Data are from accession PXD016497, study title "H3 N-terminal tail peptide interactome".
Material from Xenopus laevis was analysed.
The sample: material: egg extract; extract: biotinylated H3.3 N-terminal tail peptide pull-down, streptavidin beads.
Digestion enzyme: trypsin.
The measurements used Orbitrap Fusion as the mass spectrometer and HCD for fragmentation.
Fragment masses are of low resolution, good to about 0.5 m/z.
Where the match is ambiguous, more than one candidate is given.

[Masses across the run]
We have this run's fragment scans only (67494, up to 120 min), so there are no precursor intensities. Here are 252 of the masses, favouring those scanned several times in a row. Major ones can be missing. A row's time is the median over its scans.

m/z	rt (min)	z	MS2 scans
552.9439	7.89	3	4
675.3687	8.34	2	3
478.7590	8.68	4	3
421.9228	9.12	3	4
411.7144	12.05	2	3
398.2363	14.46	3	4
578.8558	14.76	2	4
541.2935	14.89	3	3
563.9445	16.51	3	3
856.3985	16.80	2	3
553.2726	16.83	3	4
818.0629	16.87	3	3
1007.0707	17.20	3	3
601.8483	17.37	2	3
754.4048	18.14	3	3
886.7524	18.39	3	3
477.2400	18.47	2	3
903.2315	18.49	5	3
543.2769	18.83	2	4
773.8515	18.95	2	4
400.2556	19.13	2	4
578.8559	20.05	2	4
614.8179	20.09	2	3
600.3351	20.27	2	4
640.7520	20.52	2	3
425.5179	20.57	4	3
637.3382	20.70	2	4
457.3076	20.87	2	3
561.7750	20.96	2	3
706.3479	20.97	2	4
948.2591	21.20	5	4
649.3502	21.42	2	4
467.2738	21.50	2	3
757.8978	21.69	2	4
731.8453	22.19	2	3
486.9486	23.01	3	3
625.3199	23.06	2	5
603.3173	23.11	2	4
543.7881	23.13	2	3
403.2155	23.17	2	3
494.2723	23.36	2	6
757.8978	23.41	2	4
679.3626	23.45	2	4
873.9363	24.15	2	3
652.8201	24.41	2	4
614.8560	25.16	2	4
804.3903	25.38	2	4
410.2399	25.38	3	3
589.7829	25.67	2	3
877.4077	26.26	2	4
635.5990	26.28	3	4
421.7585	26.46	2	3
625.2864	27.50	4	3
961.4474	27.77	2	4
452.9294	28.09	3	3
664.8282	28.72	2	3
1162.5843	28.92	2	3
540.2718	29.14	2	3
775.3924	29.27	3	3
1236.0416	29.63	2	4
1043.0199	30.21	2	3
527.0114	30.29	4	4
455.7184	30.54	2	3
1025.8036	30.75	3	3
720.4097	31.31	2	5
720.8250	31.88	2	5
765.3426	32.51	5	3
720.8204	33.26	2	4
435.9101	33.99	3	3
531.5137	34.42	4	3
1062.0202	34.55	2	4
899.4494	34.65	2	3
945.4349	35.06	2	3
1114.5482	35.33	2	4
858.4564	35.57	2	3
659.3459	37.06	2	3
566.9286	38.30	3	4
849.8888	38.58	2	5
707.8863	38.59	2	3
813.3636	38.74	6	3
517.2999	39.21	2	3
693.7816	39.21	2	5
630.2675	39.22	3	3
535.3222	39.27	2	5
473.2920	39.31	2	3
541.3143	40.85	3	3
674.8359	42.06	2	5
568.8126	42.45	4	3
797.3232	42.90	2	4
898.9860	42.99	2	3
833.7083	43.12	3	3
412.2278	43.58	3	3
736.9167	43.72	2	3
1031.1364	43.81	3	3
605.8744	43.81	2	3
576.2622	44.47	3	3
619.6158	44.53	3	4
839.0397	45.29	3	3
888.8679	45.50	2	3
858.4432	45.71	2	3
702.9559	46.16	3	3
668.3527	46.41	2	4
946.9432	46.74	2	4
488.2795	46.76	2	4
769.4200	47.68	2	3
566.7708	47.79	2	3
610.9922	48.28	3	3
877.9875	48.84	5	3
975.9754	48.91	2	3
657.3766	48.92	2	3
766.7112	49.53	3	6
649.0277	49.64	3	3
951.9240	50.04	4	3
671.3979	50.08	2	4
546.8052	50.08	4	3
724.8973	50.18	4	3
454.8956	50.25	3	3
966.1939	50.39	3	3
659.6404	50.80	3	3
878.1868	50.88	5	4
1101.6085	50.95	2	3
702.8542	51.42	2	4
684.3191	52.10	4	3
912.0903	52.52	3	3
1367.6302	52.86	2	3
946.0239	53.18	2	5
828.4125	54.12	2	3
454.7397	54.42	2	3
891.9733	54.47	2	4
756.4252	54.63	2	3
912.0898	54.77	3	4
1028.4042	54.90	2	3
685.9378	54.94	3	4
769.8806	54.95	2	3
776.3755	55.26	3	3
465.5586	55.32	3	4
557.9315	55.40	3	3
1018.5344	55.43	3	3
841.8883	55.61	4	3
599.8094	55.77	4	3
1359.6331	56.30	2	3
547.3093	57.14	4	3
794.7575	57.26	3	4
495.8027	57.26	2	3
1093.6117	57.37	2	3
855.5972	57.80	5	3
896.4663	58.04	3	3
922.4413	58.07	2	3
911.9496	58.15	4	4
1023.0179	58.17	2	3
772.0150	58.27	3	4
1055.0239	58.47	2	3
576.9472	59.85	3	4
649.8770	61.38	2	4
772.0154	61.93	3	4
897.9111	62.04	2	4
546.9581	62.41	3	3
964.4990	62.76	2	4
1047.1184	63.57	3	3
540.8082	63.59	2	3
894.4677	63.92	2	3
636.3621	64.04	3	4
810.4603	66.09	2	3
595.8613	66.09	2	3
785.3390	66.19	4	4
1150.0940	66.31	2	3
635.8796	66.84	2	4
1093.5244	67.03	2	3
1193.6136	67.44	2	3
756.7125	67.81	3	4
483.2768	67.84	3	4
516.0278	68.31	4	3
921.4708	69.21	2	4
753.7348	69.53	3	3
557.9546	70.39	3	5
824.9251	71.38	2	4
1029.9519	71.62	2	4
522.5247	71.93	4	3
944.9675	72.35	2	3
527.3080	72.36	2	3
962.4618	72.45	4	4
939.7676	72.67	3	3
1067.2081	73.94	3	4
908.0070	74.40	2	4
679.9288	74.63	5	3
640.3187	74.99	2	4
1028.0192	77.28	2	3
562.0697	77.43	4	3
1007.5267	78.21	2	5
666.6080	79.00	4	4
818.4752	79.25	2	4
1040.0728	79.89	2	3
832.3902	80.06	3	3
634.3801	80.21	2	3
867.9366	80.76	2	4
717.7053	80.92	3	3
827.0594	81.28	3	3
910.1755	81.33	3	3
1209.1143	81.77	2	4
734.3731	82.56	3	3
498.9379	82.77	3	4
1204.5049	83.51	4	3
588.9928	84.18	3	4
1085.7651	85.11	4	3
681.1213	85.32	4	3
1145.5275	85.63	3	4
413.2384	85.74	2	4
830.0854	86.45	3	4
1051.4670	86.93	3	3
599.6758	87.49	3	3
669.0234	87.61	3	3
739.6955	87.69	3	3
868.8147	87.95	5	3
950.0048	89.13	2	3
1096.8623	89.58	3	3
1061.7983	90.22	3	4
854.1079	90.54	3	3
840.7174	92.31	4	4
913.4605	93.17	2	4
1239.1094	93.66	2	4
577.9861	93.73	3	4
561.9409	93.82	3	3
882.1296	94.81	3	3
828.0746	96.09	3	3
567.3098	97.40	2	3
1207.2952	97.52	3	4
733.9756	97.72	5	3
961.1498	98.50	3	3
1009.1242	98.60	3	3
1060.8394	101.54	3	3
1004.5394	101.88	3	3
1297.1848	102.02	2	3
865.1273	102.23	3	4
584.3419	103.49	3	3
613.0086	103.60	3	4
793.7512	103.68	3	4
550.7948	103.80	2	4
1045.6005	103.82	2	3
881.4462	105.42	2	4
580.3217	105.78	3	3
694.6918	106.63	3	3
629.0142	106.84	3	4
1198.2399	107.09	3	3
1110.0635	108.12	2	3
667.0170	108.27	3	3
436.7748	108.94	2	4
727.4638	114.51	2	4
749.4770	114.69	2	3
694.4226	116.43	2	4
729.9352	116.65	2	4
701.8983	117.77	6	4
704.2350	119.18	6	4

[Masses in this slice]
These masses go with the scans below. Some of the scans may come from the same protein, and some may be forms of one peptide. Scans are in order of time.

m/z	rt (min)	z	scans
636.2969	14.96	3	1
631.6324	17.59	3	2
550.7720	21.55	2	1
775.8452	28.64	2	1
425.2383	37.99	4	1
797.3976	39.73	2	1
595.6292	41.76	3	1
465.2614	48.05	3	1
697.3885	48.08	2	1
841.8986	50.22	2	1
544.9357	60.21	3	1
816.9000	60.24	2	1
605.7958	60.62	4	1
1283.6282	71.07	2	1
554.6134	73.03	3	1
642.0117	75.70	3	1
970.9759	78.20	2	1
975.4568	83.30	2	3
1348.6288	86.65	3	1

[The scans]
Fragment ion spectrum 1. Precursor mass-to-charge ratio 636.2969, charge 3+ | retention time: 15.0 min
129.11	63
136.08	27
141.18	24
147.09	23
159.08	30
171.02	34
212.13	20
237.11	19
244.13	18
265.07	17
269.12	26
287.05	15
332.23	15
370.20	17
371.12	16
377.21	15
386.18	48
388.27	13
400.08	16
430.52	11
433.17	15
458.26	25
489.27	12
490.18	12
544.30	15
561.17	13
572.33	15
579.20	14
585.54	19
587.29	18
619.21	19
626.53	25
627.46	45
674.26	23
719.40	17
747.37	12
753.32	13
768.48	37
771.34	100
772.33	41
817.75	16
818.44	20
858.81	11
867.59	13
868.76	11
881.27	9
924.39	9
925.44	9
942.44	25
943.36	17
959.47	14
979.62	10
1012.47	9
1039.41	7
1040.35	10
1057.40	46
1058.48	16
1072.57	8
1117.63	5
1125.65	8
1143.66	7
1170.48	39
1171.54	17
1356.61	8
Fragment assignments:
147.09	y1+ +K
458.26	y4+ +SHS
587.29	y5+ +E
674.26	y6+ +S
771.34	y7+ +P
386.18	y7++
942.44	y9+ +GN
1057.40	y10+ +D
1170.48	y11+ +L
1356.61	y13+ +SV
159.08	b2+ +GT
287.05	b3+ +Q
388.27	b4+ +T
768.48	b15++
881.27	b17++ +HS
129.11	y1-H2O+
753.32	y7-H2O+
924.39	y9-H2O+
1039.41	y10-H2O+
269.12	b3-H2O+
370.20	b4-H2O+
719.40	b7-H2O+
136.08	imm Y
772.33	y7+ 13C
943.36	y9+ 13C
1058.48	y10+ 13C
1171.54	y11+ 13C
Rank 1: GTQTYSVLDGNPSESHSK
Match confidence: high, 99%
Source protein: DNA mismatch repair protein (msh6.L, Q5FWN5)

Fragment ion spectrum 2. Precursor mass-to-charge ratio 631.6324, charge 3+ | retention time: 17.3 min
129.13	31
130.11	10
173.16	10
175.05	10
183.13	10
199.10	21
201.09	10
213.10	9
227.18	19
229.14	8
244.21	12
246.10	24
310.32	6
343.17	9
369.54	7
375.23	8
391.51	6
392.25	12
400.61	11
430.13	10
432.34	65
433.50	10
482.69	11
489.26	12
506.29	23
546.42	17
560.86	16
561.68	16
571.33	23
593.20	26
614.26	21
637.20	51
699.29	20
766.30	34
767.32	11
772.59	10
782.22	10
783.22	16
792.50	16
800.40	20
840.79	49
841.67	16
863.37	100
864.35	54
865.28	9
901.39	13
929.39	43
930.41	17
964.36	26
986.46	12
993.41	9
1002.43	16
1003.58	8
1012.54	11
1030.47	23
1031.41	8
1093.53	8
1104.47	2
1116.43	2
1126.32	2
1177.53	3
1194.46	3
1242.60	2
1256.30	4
Fragment assignments:
175.05	y1+ +R
246.10	y2+ +A
375.23	y3+ +E
506.29	y4+ +M
637.20	y5+ +M
766.30	y6+ +E
863.37	y7+ +P
432.34	y7++
964.36	y8+ +T
482.69	y8++
1093.53	y9+ +E
1194.46	y10+ +T
343.17	b3+ +VSR
571.33	b5+ +VE
699.29	b6+ +Q
800.40	b7+ +T
400.61	b7++
929.39	b8+ +E
1030.47	b9+ +T
229.14	y2-NH3+
489.26	y4-NH3+
1177.53	y10-NH3+
767.32	y6+ 13C
864.35	y7+ 13C
930.41	b8+ 13C
1031.41	b9+ 13C
Rank 1: VSRVEQTETPEMMEAR
Match confidence: high, 99%
Source protein: DNA mismatch repair protein (msh6.L, Q5FWN5)

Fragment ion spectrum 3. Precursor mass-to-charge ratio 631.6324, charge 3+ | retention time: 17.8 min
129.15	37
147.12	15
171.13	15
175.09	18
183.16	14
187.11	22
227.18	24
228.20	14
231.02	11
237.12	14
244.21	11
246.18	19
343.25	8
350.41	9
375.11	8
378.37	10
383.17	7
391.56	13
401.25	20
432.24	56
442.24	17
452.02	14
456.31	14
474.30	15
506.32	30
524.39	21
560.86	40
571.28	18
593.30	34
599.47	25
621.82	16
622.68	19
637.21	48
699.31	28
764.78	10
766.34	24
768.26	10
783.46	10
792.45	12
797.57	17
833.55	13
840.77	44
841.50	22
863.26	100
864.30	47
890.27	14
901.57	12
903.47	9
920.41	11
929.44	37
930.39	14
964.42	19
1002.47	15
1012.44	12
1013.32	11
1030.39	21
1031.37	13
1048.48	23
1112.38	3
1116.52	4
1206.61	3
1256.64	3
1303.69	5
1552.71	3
Same precursor as scan 2. The peaks in common include scan 2's y2+, y3+, y4+, y5+, y6+, y7+, y7++ and y8+.
Fragment assignments:
175.09	y1+ +R
246.18	y2+ +A
375.11	y3+ +E
506.32	y4+ +M
637.21	y5+ +M
766.34	y6+ +E
863.26	y7+ +P
432.24	y7++
964.42	y8+ +T
187.11	b2+ +VS
343.25	b3+ +R
442.24	b4+ +V
571.28	b5+ +E
699.31	b6+ +Q
350.41	b6++
929.44	b8+ +TE
1030.39	b9+ +T
1256.64	b11+ +PE
783.46	b7-NH3+
456.31	b8-H2O++
1012.44	b9-H2O+
864.30	y7+ 13C
930.39	b8+ 13C
1031.37	b9+ 13C
Rank 1: VSRVEQTETPEMMEAR
Match confidence: high, 99%
Source protein: DNA mismatch repair protein (msh6.L, Q5FWN5)

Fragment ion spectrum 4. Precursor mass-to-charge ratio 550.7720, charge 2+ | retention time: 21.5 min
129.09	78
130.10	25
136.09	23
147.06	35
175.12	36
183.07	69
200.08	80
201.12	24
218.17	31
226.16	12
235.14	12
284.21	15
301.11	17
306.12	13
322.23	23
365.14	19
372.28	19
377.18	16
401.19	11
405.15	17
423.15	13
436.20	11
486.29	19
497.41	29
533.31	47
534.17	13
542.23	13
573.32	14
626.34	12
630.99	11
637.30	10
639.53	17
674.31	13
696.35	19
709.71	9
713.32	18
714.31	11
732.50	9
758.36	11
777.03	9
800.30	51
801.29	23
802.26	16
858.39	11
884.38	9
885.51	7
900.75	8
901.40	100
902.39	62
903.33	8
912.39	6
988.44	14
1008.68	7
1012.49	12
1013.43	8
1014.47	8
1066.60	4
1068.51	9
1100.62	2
Fragment assignments:
147.06	y1+ +K
218.17	y2+ +A
365.14	y3+ +F
626.34	y5+ +NF
713.32	y6+ +S
800.30	y7+ +S
901.40	y8+ +T
200.08	b2+ +AQ
301.11	b3+ +T
129.09	y1-H2O+
884.38	y8-NH3+
183.07	b2-NH3+
284.21	b3-NH3+
714.31	y6+ 13C
801.29	y7+ 13C
902.39	y8+ 13C
Rank 1: AQTSSNFFAK
Match confidence: high, 99%
Source protein: DNA mismatch repair protein (msh6.L, Q5FWN5)

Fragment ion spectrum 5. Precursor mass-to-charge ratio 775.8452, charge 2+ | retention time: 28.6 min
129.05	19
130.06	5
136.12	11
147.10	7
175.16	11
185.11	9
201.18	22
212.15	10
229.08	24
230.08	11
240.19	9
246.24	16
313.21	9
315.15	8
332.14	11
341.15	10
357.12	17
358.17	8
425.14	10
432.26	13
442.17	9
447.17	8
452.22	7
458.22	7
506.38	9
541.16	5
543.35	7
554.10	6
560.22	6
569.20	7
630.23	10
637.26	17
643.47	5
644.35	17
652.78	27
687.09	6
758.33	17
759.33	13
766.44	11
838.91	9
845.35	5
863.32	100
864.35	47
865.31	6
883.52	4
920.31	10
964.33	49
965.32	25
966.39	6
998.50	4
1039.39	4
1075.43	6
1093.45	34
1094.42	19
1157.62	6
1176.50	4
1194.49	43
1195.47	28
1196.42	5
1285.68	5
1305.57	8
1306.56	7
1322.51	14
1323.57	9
Against scan 2, the neutral mass is about 342.20 Da lighter. The peaks in common include scan 2's y4+, y5+, y6+, y7+, y7++, y8+, y9+ and y10+. Shifted by that mass: scan 2's b5+ to 229.08 (b2+ here), b6+ to 357.12 (b3+ here), b7+ to 458.22 (b4+ here).
Fragment assignments:
175.16	y1+ +R
246.24	y2+ +A
506.38	y4+ +ME
637.26	y5+ +M
766.44	y6+ +E
863.32	y7+ +P
432.26	y7++
964.33	y8+ +T
1093.45	y9+ +E
1194.49	y10+ +T
1322.51	y11+ +Q
229.08	b2+ +VE
357.12	b3+ +Q
458.22	b4+ +T
845.35	y7-H2O+
1075.43	y9-H2O+
652.78	y11-H2O++
569.20	b5-H2O+
201.18	a2+
864.35	y7+ 13C
965.32	y8+ 13C
1094.42	y9+ 13C
1195.47	y10+ 13C
1323.57	y11+ 13C
Rank 1: VEQTETPEMMEAR
Match confidence: high, 99%
Source protein: DNA mismatch repair protein (msh6.L, Q5FWN5)

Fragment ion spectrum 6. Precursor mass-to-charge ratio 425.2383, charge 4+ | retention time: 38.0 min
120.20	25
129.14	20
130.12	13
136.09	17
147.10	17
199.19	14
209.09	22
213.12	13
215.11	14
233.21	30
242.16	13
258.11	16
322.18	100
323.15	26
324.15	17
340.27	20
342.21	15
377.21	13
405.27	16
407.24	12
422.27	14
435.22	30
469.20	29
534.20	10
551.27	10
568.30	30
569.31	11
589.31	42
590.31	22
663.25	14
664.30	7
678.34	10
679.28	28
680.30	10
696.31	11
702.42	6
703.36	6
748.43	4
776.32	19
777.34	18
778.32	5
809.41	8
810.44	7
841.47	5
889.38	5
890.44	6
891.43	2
Fragment assignments:
147.10	y1+ +K
469.20	y4+ +GHQ
568.30	y5+ +V
696.31	y6+ +Q
809.41	y7+ +I
405.27	y7++
322.18	b3+ +LAH
435.22	b4+ +I
776.32	b7+ +PDE
889.38	b8+ +I
258.11	y2-NH3+
551.27	y5-NH3+
678.34	y6-H2O+
679.28	y6-NH3+
407.24	a4+
569.31	y5+ 13C
680.30	y6-NH3+ 13C
Rank 1: LAHIPDEIIQVGHQK
Match confidence: high, 99%
Source protein: DNA mismatch repair protein (msh6.L, Q5FWN5)

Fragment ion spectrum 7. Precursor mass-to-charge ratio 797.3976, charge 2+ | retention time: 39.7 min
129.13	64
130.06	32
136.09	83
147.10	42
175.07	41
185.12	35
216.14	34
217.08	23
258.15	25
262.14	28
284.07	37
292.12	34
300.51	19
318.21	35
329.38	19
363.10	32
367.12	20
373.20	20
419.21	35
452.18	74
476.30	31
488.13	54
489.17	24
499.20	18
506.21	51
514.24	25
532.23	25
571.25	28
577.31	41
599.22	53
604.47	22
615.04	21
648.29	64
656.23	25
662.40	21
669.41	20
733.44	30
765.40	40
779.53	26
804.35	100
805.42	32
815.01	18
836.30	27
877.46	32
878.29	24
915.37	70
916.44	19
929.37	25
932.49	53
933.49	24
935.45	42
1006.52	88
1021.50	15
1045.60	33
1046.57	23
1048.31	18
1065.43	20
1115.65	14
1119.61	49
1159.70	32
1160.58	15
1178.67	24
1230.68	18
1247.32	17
Fragment assignments:
147.10	y1+ +K
318.21	y3+ +NG
419.21	y4+ +T
506.21	y5+ +S
577.31	y6+ +A
648.29	y7+ +A
804.35	y9+ +GV
932.49	y10+ +Q
1045.60	y11+ +L
1159.70	y12+ +N
662.40	b6+
129.13	y1-H2O+
514.24	y11-H2O++
571.25	y12-H2O++
532.23	b5-NH3+
929.37	b9-NH3+
805.42	y9+ 13C
933.49	y10+ 13C
1046.57	y11+ 13C
1160.58	y12+ 13C
Rank 1: GEFTNLQGVAASTNGK
Match confidence: high, 99%
Source protein: Tripartite motif-containing protein 2 (trim2.S, Q6GQA4)

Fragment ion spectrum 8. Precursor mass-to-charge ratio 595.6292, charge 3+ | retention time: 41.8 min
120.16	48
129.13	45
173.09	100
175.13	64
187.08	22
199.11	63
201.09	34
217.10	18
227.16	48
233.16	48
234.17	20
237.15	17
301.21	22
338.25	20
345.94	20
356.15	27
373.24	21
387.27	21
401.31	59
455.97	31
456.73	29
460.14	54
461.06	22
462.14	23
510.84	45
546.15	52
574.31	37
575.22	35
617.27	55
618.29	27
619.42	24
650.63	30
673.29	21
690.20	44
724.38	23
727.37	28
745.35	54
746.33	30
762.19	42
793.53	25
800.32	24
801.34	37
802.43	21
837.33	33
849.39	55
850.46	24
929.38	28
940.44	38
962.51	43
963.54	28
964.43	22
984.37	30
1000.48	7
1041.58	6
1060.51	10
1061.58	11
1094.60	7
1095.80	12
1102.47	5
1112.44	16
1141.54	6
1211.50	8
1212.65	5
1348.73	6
Fragment assignments:
175.13	y1+ +R
373.24	y3+ +PT
187.08	y3++
460.14	y4+ +S
575.22	y5+ +D
690.20	y6+ +D
345.94	y6++
837.33	y7+ +F
984.37	y8+ +F
1112.44	y9+ +Q
1211.50	y10+ +V
1348.73	y11+ +H
724.38	y12++ +V
849.39	y14++ +LH
201.09	b2+ +SL
338.25	b3+ +H
574.31	b5+ +VH
673.29	b6+ +V
801.34	b7+ +Q
401.31	b7++
356.15	y3-NH3+
173.09	a2+
120.16	imm F
461.06	y4+ 13C
802.43	b7+ 13C
1212.65	y10+ 13C
Rank 1: SLHVHVQFFDDSPTR
Match confidence: high, 99%
Source protein: DNA mismatch repair protein (msh6.L, Q5FWN5)

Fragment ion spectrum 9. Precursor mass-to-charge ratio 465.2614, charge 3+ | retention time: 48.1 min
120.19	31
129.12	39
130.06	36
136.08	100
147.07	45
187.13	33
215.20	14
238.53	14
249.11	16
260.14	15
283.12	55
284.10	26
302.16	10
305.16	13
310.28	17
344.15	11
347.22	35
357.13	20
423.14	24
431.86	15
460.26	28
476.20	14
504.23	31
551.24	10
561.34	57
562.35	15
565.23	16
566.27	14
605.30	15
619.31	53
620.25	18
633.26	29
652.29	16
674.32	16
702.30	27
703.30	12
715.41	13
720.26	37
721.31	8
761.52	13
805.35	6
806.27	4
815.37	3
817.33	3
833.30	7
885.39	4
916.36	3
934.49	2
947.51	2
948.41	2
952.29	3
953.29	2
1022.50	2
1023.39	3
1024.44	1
Fragment assignments:
147.07	y1+ +K
260.14	y2+ +L
347.22	y3+ +S
460.26	y4+ +L
561.34	y5+ +T
674.32	y6+ +L
761.52	y7+ +S
357.13	b3+ +ARE
504.23	b4+ +F
633.26	b5+ +E
720.26	b6+ +S
833.30	b7+ +L
934.49	b8+ +T
129.12	y1-H2O+
702.30	b6-H2O+
815.37	b7-H2O+
916.36	b8-H2O+
476.20	a4+
605.30	a5+
805.35	a7+
120.19	imm F
562.35	y5+ 13C
703.30	b6-H2O+ 13C
721.31	b6+ 13C
Rank 1: AREFESLTLSLK
Match confidence: high, 99%
Source protein: DNA mismatch repair protein (msh6.L, Q5FWN5)

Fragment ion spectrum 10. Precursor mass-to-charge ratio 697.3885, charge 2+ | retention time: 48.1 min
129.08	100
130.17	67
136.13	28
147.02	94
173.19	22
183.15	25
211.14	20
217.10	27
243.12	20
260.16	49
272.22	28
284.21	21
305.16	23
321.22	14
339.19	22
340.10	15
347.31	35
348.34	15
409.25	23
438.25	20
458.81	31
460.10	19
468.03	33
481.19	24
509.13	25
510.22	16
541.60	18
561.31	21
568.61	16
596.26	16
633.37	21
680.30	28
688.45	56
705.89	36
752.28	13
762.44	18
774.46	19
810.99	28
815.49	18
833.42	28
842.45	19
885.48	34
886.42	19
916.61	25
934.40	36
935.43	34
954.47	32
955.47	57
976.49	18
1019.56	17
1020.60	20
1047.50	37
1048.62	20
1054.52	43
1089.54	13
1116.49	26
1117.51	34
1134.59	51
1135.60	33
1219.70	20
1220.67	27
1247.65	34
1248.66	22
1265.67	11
Same neutral mass as scan 9, at another charge and at about the same time. The peaks in common include scan 9's b5+, b7+, b8+, y1+, y2+, y3+ and y5+.
Fragment assignments:
147.02	y1+ +K
260.16	y2+ +L
347.31	y3+ +S
561.31	y5+ +TL
633.37	b5+
833.42	b7+ +SL
934.40	b8+ +T
1047.50	b9+ +L
1134.59	b10+ +S
1247.65	b11+ +L
129.08	y1-H2O+
243.12	y2-NH3+
211.14	b2-NH3+
339.19	b3-H2O+
1116.49	b10-H2O+
1117.51	b10-NH3+
1019.56	y9-H2O+ or a9+
688.45	precursor-H2O++
1048.62	b9+ 13C
1135.60	b10+ 13C
1248.66	b11+ 13C
Rank 1: AREFESLTLSLK
Match confidence: high, 99%
Source protein: DNA mismatch repair protein (msh6.L, Q5FWN5)

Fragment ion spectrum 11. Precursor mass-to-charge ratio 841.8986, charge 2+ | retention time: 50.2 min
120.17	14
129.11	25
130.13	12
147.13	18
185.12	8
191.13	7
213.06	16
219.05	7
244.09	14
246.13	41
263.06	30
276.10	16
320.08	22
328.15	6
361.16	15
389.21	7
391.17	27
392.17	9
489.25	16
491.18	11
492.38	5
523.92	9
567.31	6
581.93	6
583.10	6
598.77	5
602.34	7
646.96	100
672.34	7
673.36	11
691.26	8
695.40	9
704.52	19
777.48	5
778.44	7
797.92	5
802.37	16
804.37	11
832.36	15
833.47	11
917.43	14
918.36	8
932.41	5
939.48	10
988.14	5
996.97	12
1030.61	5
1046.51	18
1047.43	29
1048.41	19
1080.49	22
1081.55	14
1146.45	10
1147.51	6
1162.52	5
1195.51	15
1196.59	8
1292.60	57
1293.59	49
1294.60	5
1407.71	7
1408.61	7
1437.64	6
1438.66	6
Fragment assignments:
147.13	y1+ +K
246.13	y2+ +V
361.16	y3+ +D
489.25	y4+ +K
602.34	y5+ +L
673.36	y6+ +A
802.37	y7+ +E
917.43	y8+ +D
1080.49	y9+ +Y
1195.51	y10+ +D
598.77	y10++
1292.60	y11+ +P
646.96	y11++
1407.71	y12+ +D
704.52	y12++
129.11	b2+ +AG
276.10	b3+ +F
391.17	b4+ +D
1437.64	b13+
695.40	y12-H2O++
120.17	imm F
392.17	b4+ 13C
918.36	y8+ 13C
1081.55	y9+ 13C
1196.59	y10+ 13C
1293.59	y11+ 13C
1408.61	y12+ 13C
1438.66	b13+ 13C
Rank 1: AGFDPDYDEALKDVK
Match confidence: high, 99%
Source protein: DNA mismatch repair protein (msh6.L, Q5FWN5)

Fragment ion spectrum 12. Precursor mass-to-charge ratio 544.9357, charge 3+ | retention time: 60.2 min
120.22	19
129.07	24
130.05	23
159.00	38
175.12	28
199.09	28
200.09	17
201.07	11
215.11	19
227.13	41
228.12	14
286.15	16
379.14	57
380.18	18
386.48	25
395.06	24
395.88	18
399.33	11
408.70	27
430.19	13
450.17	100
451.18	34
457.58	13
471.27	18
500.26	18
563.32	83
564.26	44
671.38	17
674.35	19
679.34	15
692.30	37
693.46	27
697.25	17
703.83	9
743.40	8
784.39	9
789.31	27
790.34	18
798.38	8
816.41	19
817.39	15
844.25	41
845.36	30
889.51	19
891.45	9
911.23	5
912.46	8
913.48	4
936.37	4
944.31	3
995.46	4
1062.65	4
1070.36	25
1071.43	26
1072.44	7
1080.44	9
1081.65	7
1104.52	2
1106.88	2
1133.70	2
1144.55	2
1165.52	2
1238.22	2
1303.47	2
Fragment assignments:
175.12	y1+ +R
379.14	y3+ +FG
450.17	y4+ +A
563.32	y5+ +I
692.30	y6+ +E
789.31	y7+ +P
395.06	y7++
936.37	y8+ +F
1080.44	y10+ +SG
430.19	y12+++ +AH
697.25	b7+
844.25	b8+ +F
471.27	b9++ +P
1070.36	b10+ +E
215.11	y2-NH3+
674.35	y6-H2O+
1165.52	b11-H2O+
380.18	y3+ 13C
451.18	y4+ 13C
Rank 1: GTWAHSGFPEIAFGR
Match confidence: high, 99%
Source protein: DNA mismatch repair protein (msh6.L, Q5FWN5)

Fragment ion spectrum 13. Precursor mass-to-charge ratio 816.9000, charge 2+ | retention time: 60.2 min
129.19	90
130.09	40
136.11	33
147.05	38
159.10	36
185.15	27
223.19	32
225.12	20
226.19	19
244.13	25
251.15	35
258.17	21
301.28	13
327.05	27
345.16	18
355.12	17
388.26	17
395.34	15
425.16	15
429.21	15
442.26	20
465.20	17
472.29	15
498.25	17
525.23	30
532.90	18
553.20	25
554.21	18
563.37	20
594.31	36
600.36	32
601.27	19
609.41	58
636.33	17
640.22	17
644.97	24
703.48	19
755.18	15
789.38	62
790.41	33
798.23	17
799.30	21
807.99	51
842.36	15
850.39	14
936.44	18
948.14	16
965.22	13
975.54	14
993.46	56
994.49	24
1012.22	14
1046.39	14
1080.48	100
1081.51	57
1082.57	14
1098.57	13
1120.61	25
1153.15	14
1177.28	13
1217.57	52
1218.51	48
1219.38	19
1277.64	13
Same neutral mass as scan 12, at another charge and at about the same time. Shared peaks include scan 12's y5+, y7+, y7++, y8+ and y10+.
Fragment assignments:
563.37	y5+
789.38	y7+ +PE
395.34	y7++
936.44	y8+ +F
993.46	y9+ +G
1080.48	y10+ +S
1217.57	y11+ +H
609.41	y11++
644.97	y12++ +A
345.16	b3+ +GTW
553.20	b5+ +AH
640.22	b6+ +S
327.05	b3-H2O+
525.23	a5+
807.99	precursor-H2O++
790.41	y7+ 13C
994.49	y9+ 13C
1081.51	y10+ 13C
1218.51	y11+ 13C
Rank 1: GTWAHSGFPEIAFGR
Match confidence: high, 99%
Source protein: DNA mismatch repair protein (msh6.L, Q5FWN5)

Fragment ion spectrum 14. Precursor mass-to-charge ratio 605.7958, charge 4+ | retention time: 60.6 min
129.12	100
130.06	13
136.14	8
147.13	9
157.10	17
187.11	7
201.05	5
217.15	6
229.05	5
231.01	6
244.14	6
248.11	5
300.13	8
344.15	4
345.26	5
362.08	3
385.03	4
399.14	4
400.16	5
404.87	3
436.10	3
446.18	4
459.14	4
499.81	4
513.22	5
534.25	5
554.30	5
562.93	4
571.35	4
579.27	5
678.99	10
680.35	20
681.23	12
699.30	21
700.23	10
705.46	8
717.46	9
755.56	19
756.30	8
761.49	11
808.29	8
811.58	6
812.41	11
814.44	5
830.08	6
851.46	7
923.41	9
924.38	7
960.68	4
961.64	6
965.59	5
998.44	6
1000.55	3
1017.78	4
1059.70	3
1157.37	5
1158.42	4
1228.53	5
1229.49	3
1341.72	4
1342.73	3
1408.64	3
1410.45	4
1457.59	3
Fragment assignments:
147.13	y1+ +K
248.11	y2+ +T
680.35	y6+
404.87	y7++ +K
923.41	y8+ +D
1408.64	y13+
761.49	y14++ +I
830.08	y15++ +H
678.99	y18+++ +LDF
755.56	y20+++ +DD
157.10	b2+ +GV
244.14	a3+
129.12	a2+ or y1-H2O+
136.14	imm Y
Rank 1: GVDDLDFHIGDEAIDKPTYATK
Match confidence: high, 99%
Source protein: Actin-related protein 3-B (actr3-b, A0A1L8EV45) (or a close relative)

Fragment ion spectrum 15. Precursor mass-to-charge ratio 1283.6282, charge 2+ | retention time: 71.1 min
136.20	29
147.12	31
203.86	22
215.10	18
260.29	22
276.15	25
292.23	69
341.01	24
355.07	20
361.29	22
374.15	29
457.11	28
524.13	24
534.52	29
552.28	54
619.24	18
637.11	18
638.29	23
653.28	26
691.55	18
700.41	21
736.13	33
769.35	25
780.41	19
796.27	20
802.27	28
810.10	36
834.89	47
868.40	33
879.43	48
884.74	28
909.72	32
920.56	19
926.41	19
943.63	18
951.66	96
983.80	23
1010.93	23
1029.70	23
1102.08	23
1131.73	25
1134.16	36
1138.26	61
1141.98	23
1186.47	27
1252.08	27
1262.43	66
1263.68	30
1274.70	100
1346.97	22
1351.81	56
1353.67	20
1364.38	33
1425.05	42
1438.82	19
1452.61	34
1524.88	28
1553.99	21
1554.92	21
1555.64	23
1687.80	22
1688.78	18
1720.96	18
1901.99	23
Fragment assignments:
147.12	y1+ +K
260.29	y2+ +L
361.29	y3+ +T
653.28	y5+ +EY
879.43	y7+ +PE
1262.43	y10+ +RNL
1901.99	y16+
951.66	y16++
1138.26	y19++ +MEI
292.23	b2+ +YQ
552.28	b4+ +ME
1687.80	b14+
524.13	y4+ or a4+
1274.70	precursor-H2O++
1688.78	b14+ 13C
Rank 1: YQMEIPENIADRNLPEEYTLK
Match confidence: high, 99%
Source protein: DNA mismatch repair protein (msh6.L, Q5FWN5)

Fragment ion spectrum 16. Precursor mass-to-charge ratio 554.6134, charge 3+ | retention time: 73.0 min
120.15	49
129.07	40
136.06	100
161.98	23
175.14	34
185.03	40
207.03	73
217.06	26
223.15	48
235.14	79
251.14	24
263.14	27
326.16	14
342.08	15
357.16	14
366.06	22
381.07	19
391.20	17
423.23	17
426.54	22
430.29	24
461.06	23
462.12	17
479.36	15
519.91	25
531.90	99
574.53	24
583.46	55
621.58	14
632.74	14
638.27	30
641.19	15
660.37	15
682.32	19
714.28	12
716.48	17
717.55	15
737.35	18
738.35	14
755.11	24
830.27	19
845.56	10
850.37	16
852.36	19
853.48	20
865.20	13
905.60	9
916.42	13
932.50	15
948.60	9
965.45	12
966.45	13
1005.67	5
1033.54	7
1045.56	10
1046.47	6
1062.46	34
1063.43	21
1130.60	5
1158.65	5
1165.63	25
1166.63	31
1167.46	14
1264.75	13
Fragment assignments:
381.07	y3+ +FSK
638.27	y5+ +KE
737.35	y6+ +V
850.37	y7+ +L
965.45	y8+ +D
1062.46	y9+ +P
531.90	y9++
1165.63	y10+ +C
583.46	y10++
1264.75	y11+ +V
714.28	y12++ +Y
235.14	b2+ +FS
641.19	b11++
129.07	y1-H2O+
1045.56	y9-NH3+
207.03	a2+
217.06	b2-H2O+ or y2-NH3+
120.15	imm F
136.06	imm Y
1046.47	y9-NH3+ 13C
1063.43	y9+ 13C
Rank 1: FSYVCPDLVKEFSK
Match confidence: high, 99%
Source protein: Actin-related protein 3-B (actr3-b, A0A1L8EV45) (or a close relative)

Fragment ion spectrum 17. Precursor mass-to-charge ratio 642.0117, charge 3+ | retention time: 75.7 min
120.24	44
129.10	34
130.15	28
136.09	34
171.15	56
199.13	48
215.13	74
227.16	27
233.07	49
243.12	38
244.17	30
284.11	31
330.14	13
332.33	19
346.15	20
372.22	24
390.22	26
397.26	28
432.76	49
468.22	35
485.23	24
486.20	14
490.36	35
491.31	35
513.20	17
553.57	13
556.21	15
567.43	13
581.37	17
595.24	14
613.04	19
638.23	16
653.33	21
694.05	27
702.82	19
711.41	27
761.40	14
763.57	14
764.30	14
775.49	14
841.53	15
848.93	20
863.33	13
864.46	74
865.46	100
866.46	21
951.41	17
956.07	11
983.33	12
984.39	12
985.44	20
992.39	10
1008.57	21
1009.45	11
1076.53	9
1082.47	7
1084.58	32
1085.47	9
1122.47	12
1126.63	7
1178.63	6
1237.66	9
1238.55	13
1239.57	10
Fragment assignments:
284.11	y2+ +HK
397.26	y3+ +L
199.13	y3++
468.22	y4+ +A
581.37	y5+ +L
638.23	y6+ +G
864.46	y8+ +PE
432.76	y8++
951.41	y9+ +S
1008.57	y10+ +G
1122.47	y11+ +N
1237.66	y12+ +D
711.41	y14++ +AL
841.53	y16++ +FL
243.12	b2+ +EL
390.22	b3+ +F
764.30	b15++
129.10	y1-H2O+
372.22	b3-H2O+
485.23	b4-H2O+
556.21	b5-H2O+
215.13	a2+
120.24	imm F
1009.45	y10+ 13C
Rank 1: ELFLALDNGSPEGLALHK
Match confidence: high, 99%
Source protein: DNA mismatch repair protein (msh6.L, Q5FWN5)

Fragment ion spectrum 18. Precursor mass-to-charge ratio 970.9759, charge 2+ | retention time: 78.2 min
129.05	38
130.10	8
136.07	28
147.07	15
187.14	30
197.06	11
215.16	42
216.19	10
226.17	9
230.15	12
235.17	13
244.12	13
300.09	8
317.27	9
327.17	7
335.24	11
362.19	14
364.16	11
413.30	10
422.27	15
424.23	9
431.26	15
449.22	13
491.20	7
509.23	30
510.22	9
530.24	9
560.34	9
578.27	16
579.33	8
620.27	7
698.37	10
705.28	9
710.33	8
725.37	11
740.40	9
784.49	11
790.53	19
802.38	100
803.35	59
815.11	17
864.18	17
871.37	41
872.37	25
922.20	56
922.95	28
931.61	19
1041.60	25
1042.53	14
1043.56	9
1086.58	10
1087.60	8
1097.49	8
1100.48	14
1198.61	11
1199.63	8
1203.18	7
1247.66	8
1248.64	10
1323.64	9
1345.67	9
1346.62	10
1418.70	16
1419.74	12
Fragment assignments:
147.07	y1+ +K
335.24	y3+ +ST
422.27	y4+ +S
509.23	y5+ +S
705.28	y7+ +PV
802.38	y8+ +P
1097.49	y10+ +KS(+79.97)
1198.61	y11+ +T
1345.67	y12+ +F
790.53	y14++ +SF
864.18	y15++ +F
215.16	b2+ +TL
362.19	b3+ +F
449.22	b4+ +S
129.05	y1-H2O+
230.15	y2-H2O+
491.20	y5-H2O+
1100.48	y11-H3PO4+
1247.66	y12-H3PO4+
815.11	y15-H3PO4++
197.06	b2-H2O+
431.26	b4-H2O+
578.27	b5-H2O+
725.37	b6-H2O+
1041.60	b9-H3PO4+
187.14	a2+
871.37	y9-H3PO4+ or y16-H3PO4++
922.20	precursor-H3PO4++
510.22	y5+ 13C
803.35	y8+ 13C
1042.53	b9-H3PO4+ 13C
1199.63	y11+ 13C
Rank 1: TLFSFFTKS(+79.97)PPVSSSTK
Match confidence: high, 98%
Source protein: DNA mismatch repair protein (msh6.L, Q5FWN5)

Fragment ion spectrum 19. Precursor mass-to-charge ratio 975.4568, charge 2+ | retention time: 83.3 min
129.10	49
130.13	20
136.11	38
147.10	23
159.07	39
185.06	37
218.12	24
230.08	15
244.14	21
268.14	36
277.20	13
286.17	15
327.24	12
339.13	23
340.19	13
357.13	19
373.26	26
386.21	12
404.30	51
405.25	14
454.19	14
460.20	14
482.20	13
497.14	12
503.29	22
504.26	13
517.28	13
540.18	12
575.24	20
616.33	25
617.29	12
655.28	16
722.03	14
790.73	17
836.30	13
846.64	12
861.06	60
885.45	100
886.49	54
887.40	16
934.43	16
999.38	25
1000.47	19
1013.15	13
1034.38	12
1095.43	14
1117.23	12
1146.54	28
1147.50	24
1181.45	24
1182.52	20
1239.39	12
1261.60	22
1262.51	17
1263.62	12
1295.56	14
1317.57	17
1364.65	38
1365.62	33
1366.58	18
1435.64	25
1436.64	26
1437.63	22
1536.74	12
Fragment assignments:
147.10	y1+ +K
218.12	y2+ +A
404.30	y3+ +W
503.29	y4+ +V
616.33	y5+ +L
885.45	y8+ +PGD
999.38	y9+ +N
1146.54	y10+ +F
1261.60	y11+ +D
1364.65	y12+ +C
1435.64	y13+ +A
1536.74	y14+ +T
861.06	y16++ +PS
230.08	b3+ +SAA
327.24	b4+ +P
129.10	y1-H2O+
497.14	b6-H2O+
1317.57	b14-NH3+
386.21	a5+ or y3-H2O+
405.25	y3+ 13C
617.29	y5+ 13C
886.49	y8+ 13C
1000.47	y9+ 13C
1147.50	y10+ 13C
1262.51	y11+ 13C
1365.62	y12+ 13C
1436.64	y13+ 13C
Rank 1: SAAPSTACDFNPGDLVWAK
Match confidence: high, 99%
Source protein: DNA mismatch repair protein (msh6.L, Q5FWN5)

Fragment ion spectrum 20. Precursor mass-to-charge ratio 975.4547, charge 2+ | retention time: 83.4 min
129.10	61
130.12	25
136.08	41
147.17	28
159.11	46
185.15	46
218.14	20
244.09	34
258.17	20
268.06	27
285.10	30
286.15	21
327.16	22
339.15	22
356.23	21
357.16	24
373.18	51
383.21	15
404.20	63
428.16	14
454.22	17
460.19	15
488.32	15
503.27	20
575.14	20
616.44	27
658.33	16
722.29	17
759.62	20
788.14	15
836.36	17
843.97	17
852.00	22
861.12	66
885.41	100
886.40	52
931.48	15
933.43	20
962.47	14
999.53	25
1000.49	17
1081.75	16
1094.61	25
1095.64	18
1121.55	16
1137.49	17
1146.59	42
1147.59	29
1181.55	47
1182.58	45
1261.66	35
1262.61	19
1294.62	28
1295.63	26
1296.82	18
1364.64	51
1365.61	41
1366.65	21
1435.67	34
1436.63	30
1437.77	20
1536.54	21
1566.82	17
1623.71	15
Same precursor as scan 19 and at about the same time. The peaks in common include scan 19's y5+, y8+, y9+, y10+, y11+, y12+, y13+ and y16++.
Fragment assignments:
147.17	y1+ +K
218.14	y2+ +A
404.20	y3+ +W
503.27	y4+ +V
616.44	y5+ +L
885.41	y8+ +PGD
999.53	y9+ +N
1146.59	y10+ +F
1261.66	y11+ +D
1364.64	y12+ +C
1435.67	y13+ +A
1623.71	y15+ +ST
861.12	y16++ +P
327.16	b4+
129.10	y1-H2O+
852.00	y16-H2O++
933.43	b10-H2O+
886.40	y8+ 13C
1000.49	y9+ 13C
1147.59	y10+ 13C
1262.61	y11+ 13C
1365.61	y12+ 13C
1436.63	y13+ 13C
Rank 1: SAAPSTACDFNPGDLVWAK
Match confidence: high, 99%
Source protein: DNA mismatch repair protein (msh6.L, Q5FWN5)

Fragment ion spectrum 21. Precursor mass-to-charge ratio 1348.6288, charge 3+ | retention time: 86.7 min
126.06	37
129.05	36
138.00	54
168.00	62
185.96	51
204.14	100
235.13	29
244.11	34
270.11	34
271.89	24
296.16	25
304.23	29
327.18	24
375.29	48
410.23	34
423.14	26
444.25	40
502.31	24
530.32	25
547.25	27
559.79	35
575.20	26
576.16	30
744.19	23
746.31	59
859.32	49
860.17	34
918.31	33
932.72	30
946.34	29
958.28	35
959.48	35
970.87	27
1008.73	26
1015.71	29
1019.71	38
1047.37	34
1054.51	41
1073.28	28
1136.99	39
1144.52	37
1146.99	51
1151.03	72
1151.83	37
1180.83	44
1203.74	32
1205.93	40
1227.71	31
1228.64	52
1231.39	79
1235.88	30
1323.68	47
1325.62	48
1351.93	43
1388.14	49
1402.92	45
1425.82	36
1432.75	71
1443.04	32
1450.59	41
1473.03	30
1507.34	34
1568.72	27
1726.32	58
Fragment assignments:
204.14	y2+ +GK
746.31	y6+
1008.73	y8+ +FD
1402.92	y11+ +HEK
1073.28	y18++
1180.83	y21++ +GGT
1231.39	y22++ +T
1323.68	y24++ +AN
1388.14	y25++ +Q
1151.03	y31+++
1203.74	y33+++ +SA
575.20	b6-H2O+
Rank 1: LSSFSAPESFESQANTGGTGAVSIWEHEKFDWLQDGK isolated at M+1
Match confidence: low, 50%
Lower-ranked matches: LSSFSAPESFESQAN(+0.98)TGGTGAVSIWEHEKFDWLQDGK (very low, 25%); LSSFSAPESFESQ(+0.98)ANTGGTGAVSIWEHEKFDWLQDGK (very low, 15%)
The extra dalton could be deamidation or an isotope peak.
Source protein: DNA mismatch repair protein (msh6.L, Q5FWN5)

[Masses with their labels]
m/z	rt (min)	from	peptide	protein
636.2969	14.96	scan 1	GTQTYSVLDGNPSESHSK	msh6.L
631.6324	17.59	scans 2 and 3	VSRVEQTETPEMMEAR	msh6.L
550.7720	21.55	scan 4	AQTSSNFFAK	msh6.L
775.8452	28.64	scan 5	VEQTETPEMMEAR	msh6.L
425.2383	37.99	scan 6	LAHIPDEIIQVGHQK	msh6.L
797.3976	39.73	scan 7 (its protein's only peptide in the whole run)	GEFTNLQGVAASTNGK	trim2.S (rests on one peptide)
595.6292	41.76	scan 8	SLHVHVQFFDDSPTR	msh6.L
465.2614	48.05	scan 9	AREFESLTLSLK	msh6.L
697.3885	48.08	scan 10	AREFESLTLSLK	msh6.L
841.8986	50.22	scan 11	AGFDPDYDEALKDVK	msh6.L
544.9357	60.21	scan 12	GTWAHSGFPEIAFGR	msh6.L
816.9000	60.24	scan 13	GTWAHSGFPEIAFGR	msh6.L
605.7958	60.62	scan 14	GVDDLDFHIGDEAIDKPTYATK	actr3-b (or a close relative)
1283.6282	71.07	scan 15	YQMEIPENIADRNLPEEYTLK	msh6.L
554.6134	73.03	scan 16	FSYVCPDLVKEFSK	actr3-b (or a close relative)
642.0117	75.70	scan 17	ELFLALDNGSPEGLALHK	msh6.L
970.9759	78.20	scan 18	TLFSFFTKS(+79.97)PPVSSSTK	msh6.L
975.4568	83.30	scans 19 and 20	SAAPSTACDFNPGDLVWAK	msh6.L
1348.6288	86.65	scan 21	LSSFSAPESFESQANTGGTGAVSIWEHEKFDWLQDGK isolated at M+1 (uncertain)	msh6.L

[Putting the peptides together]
- Scans 1, 2, 3, 4, 5, 6, 8, 9, 10, 11, 12, 13, 15, 17, 18, 19, 20 and 21: 14 peptides of DNA mismatch repair protein (msh6.L, Q5FWN5). These scans cover residues 6-22, 70-88, 115-129, 320-356, 433-447, 459-474, 499-516, 699-708, 911-925, 957-977, 1287-1313 and 1317-1334 of its 1340 residues.
- Scans 14 and 16: 2 peptides of Actin-related protein 3-B (actr3-b, A0A1L8EV45). These scans cover residues 54-75 and 231-244 of its 418 residues. Each could also come from a close relative.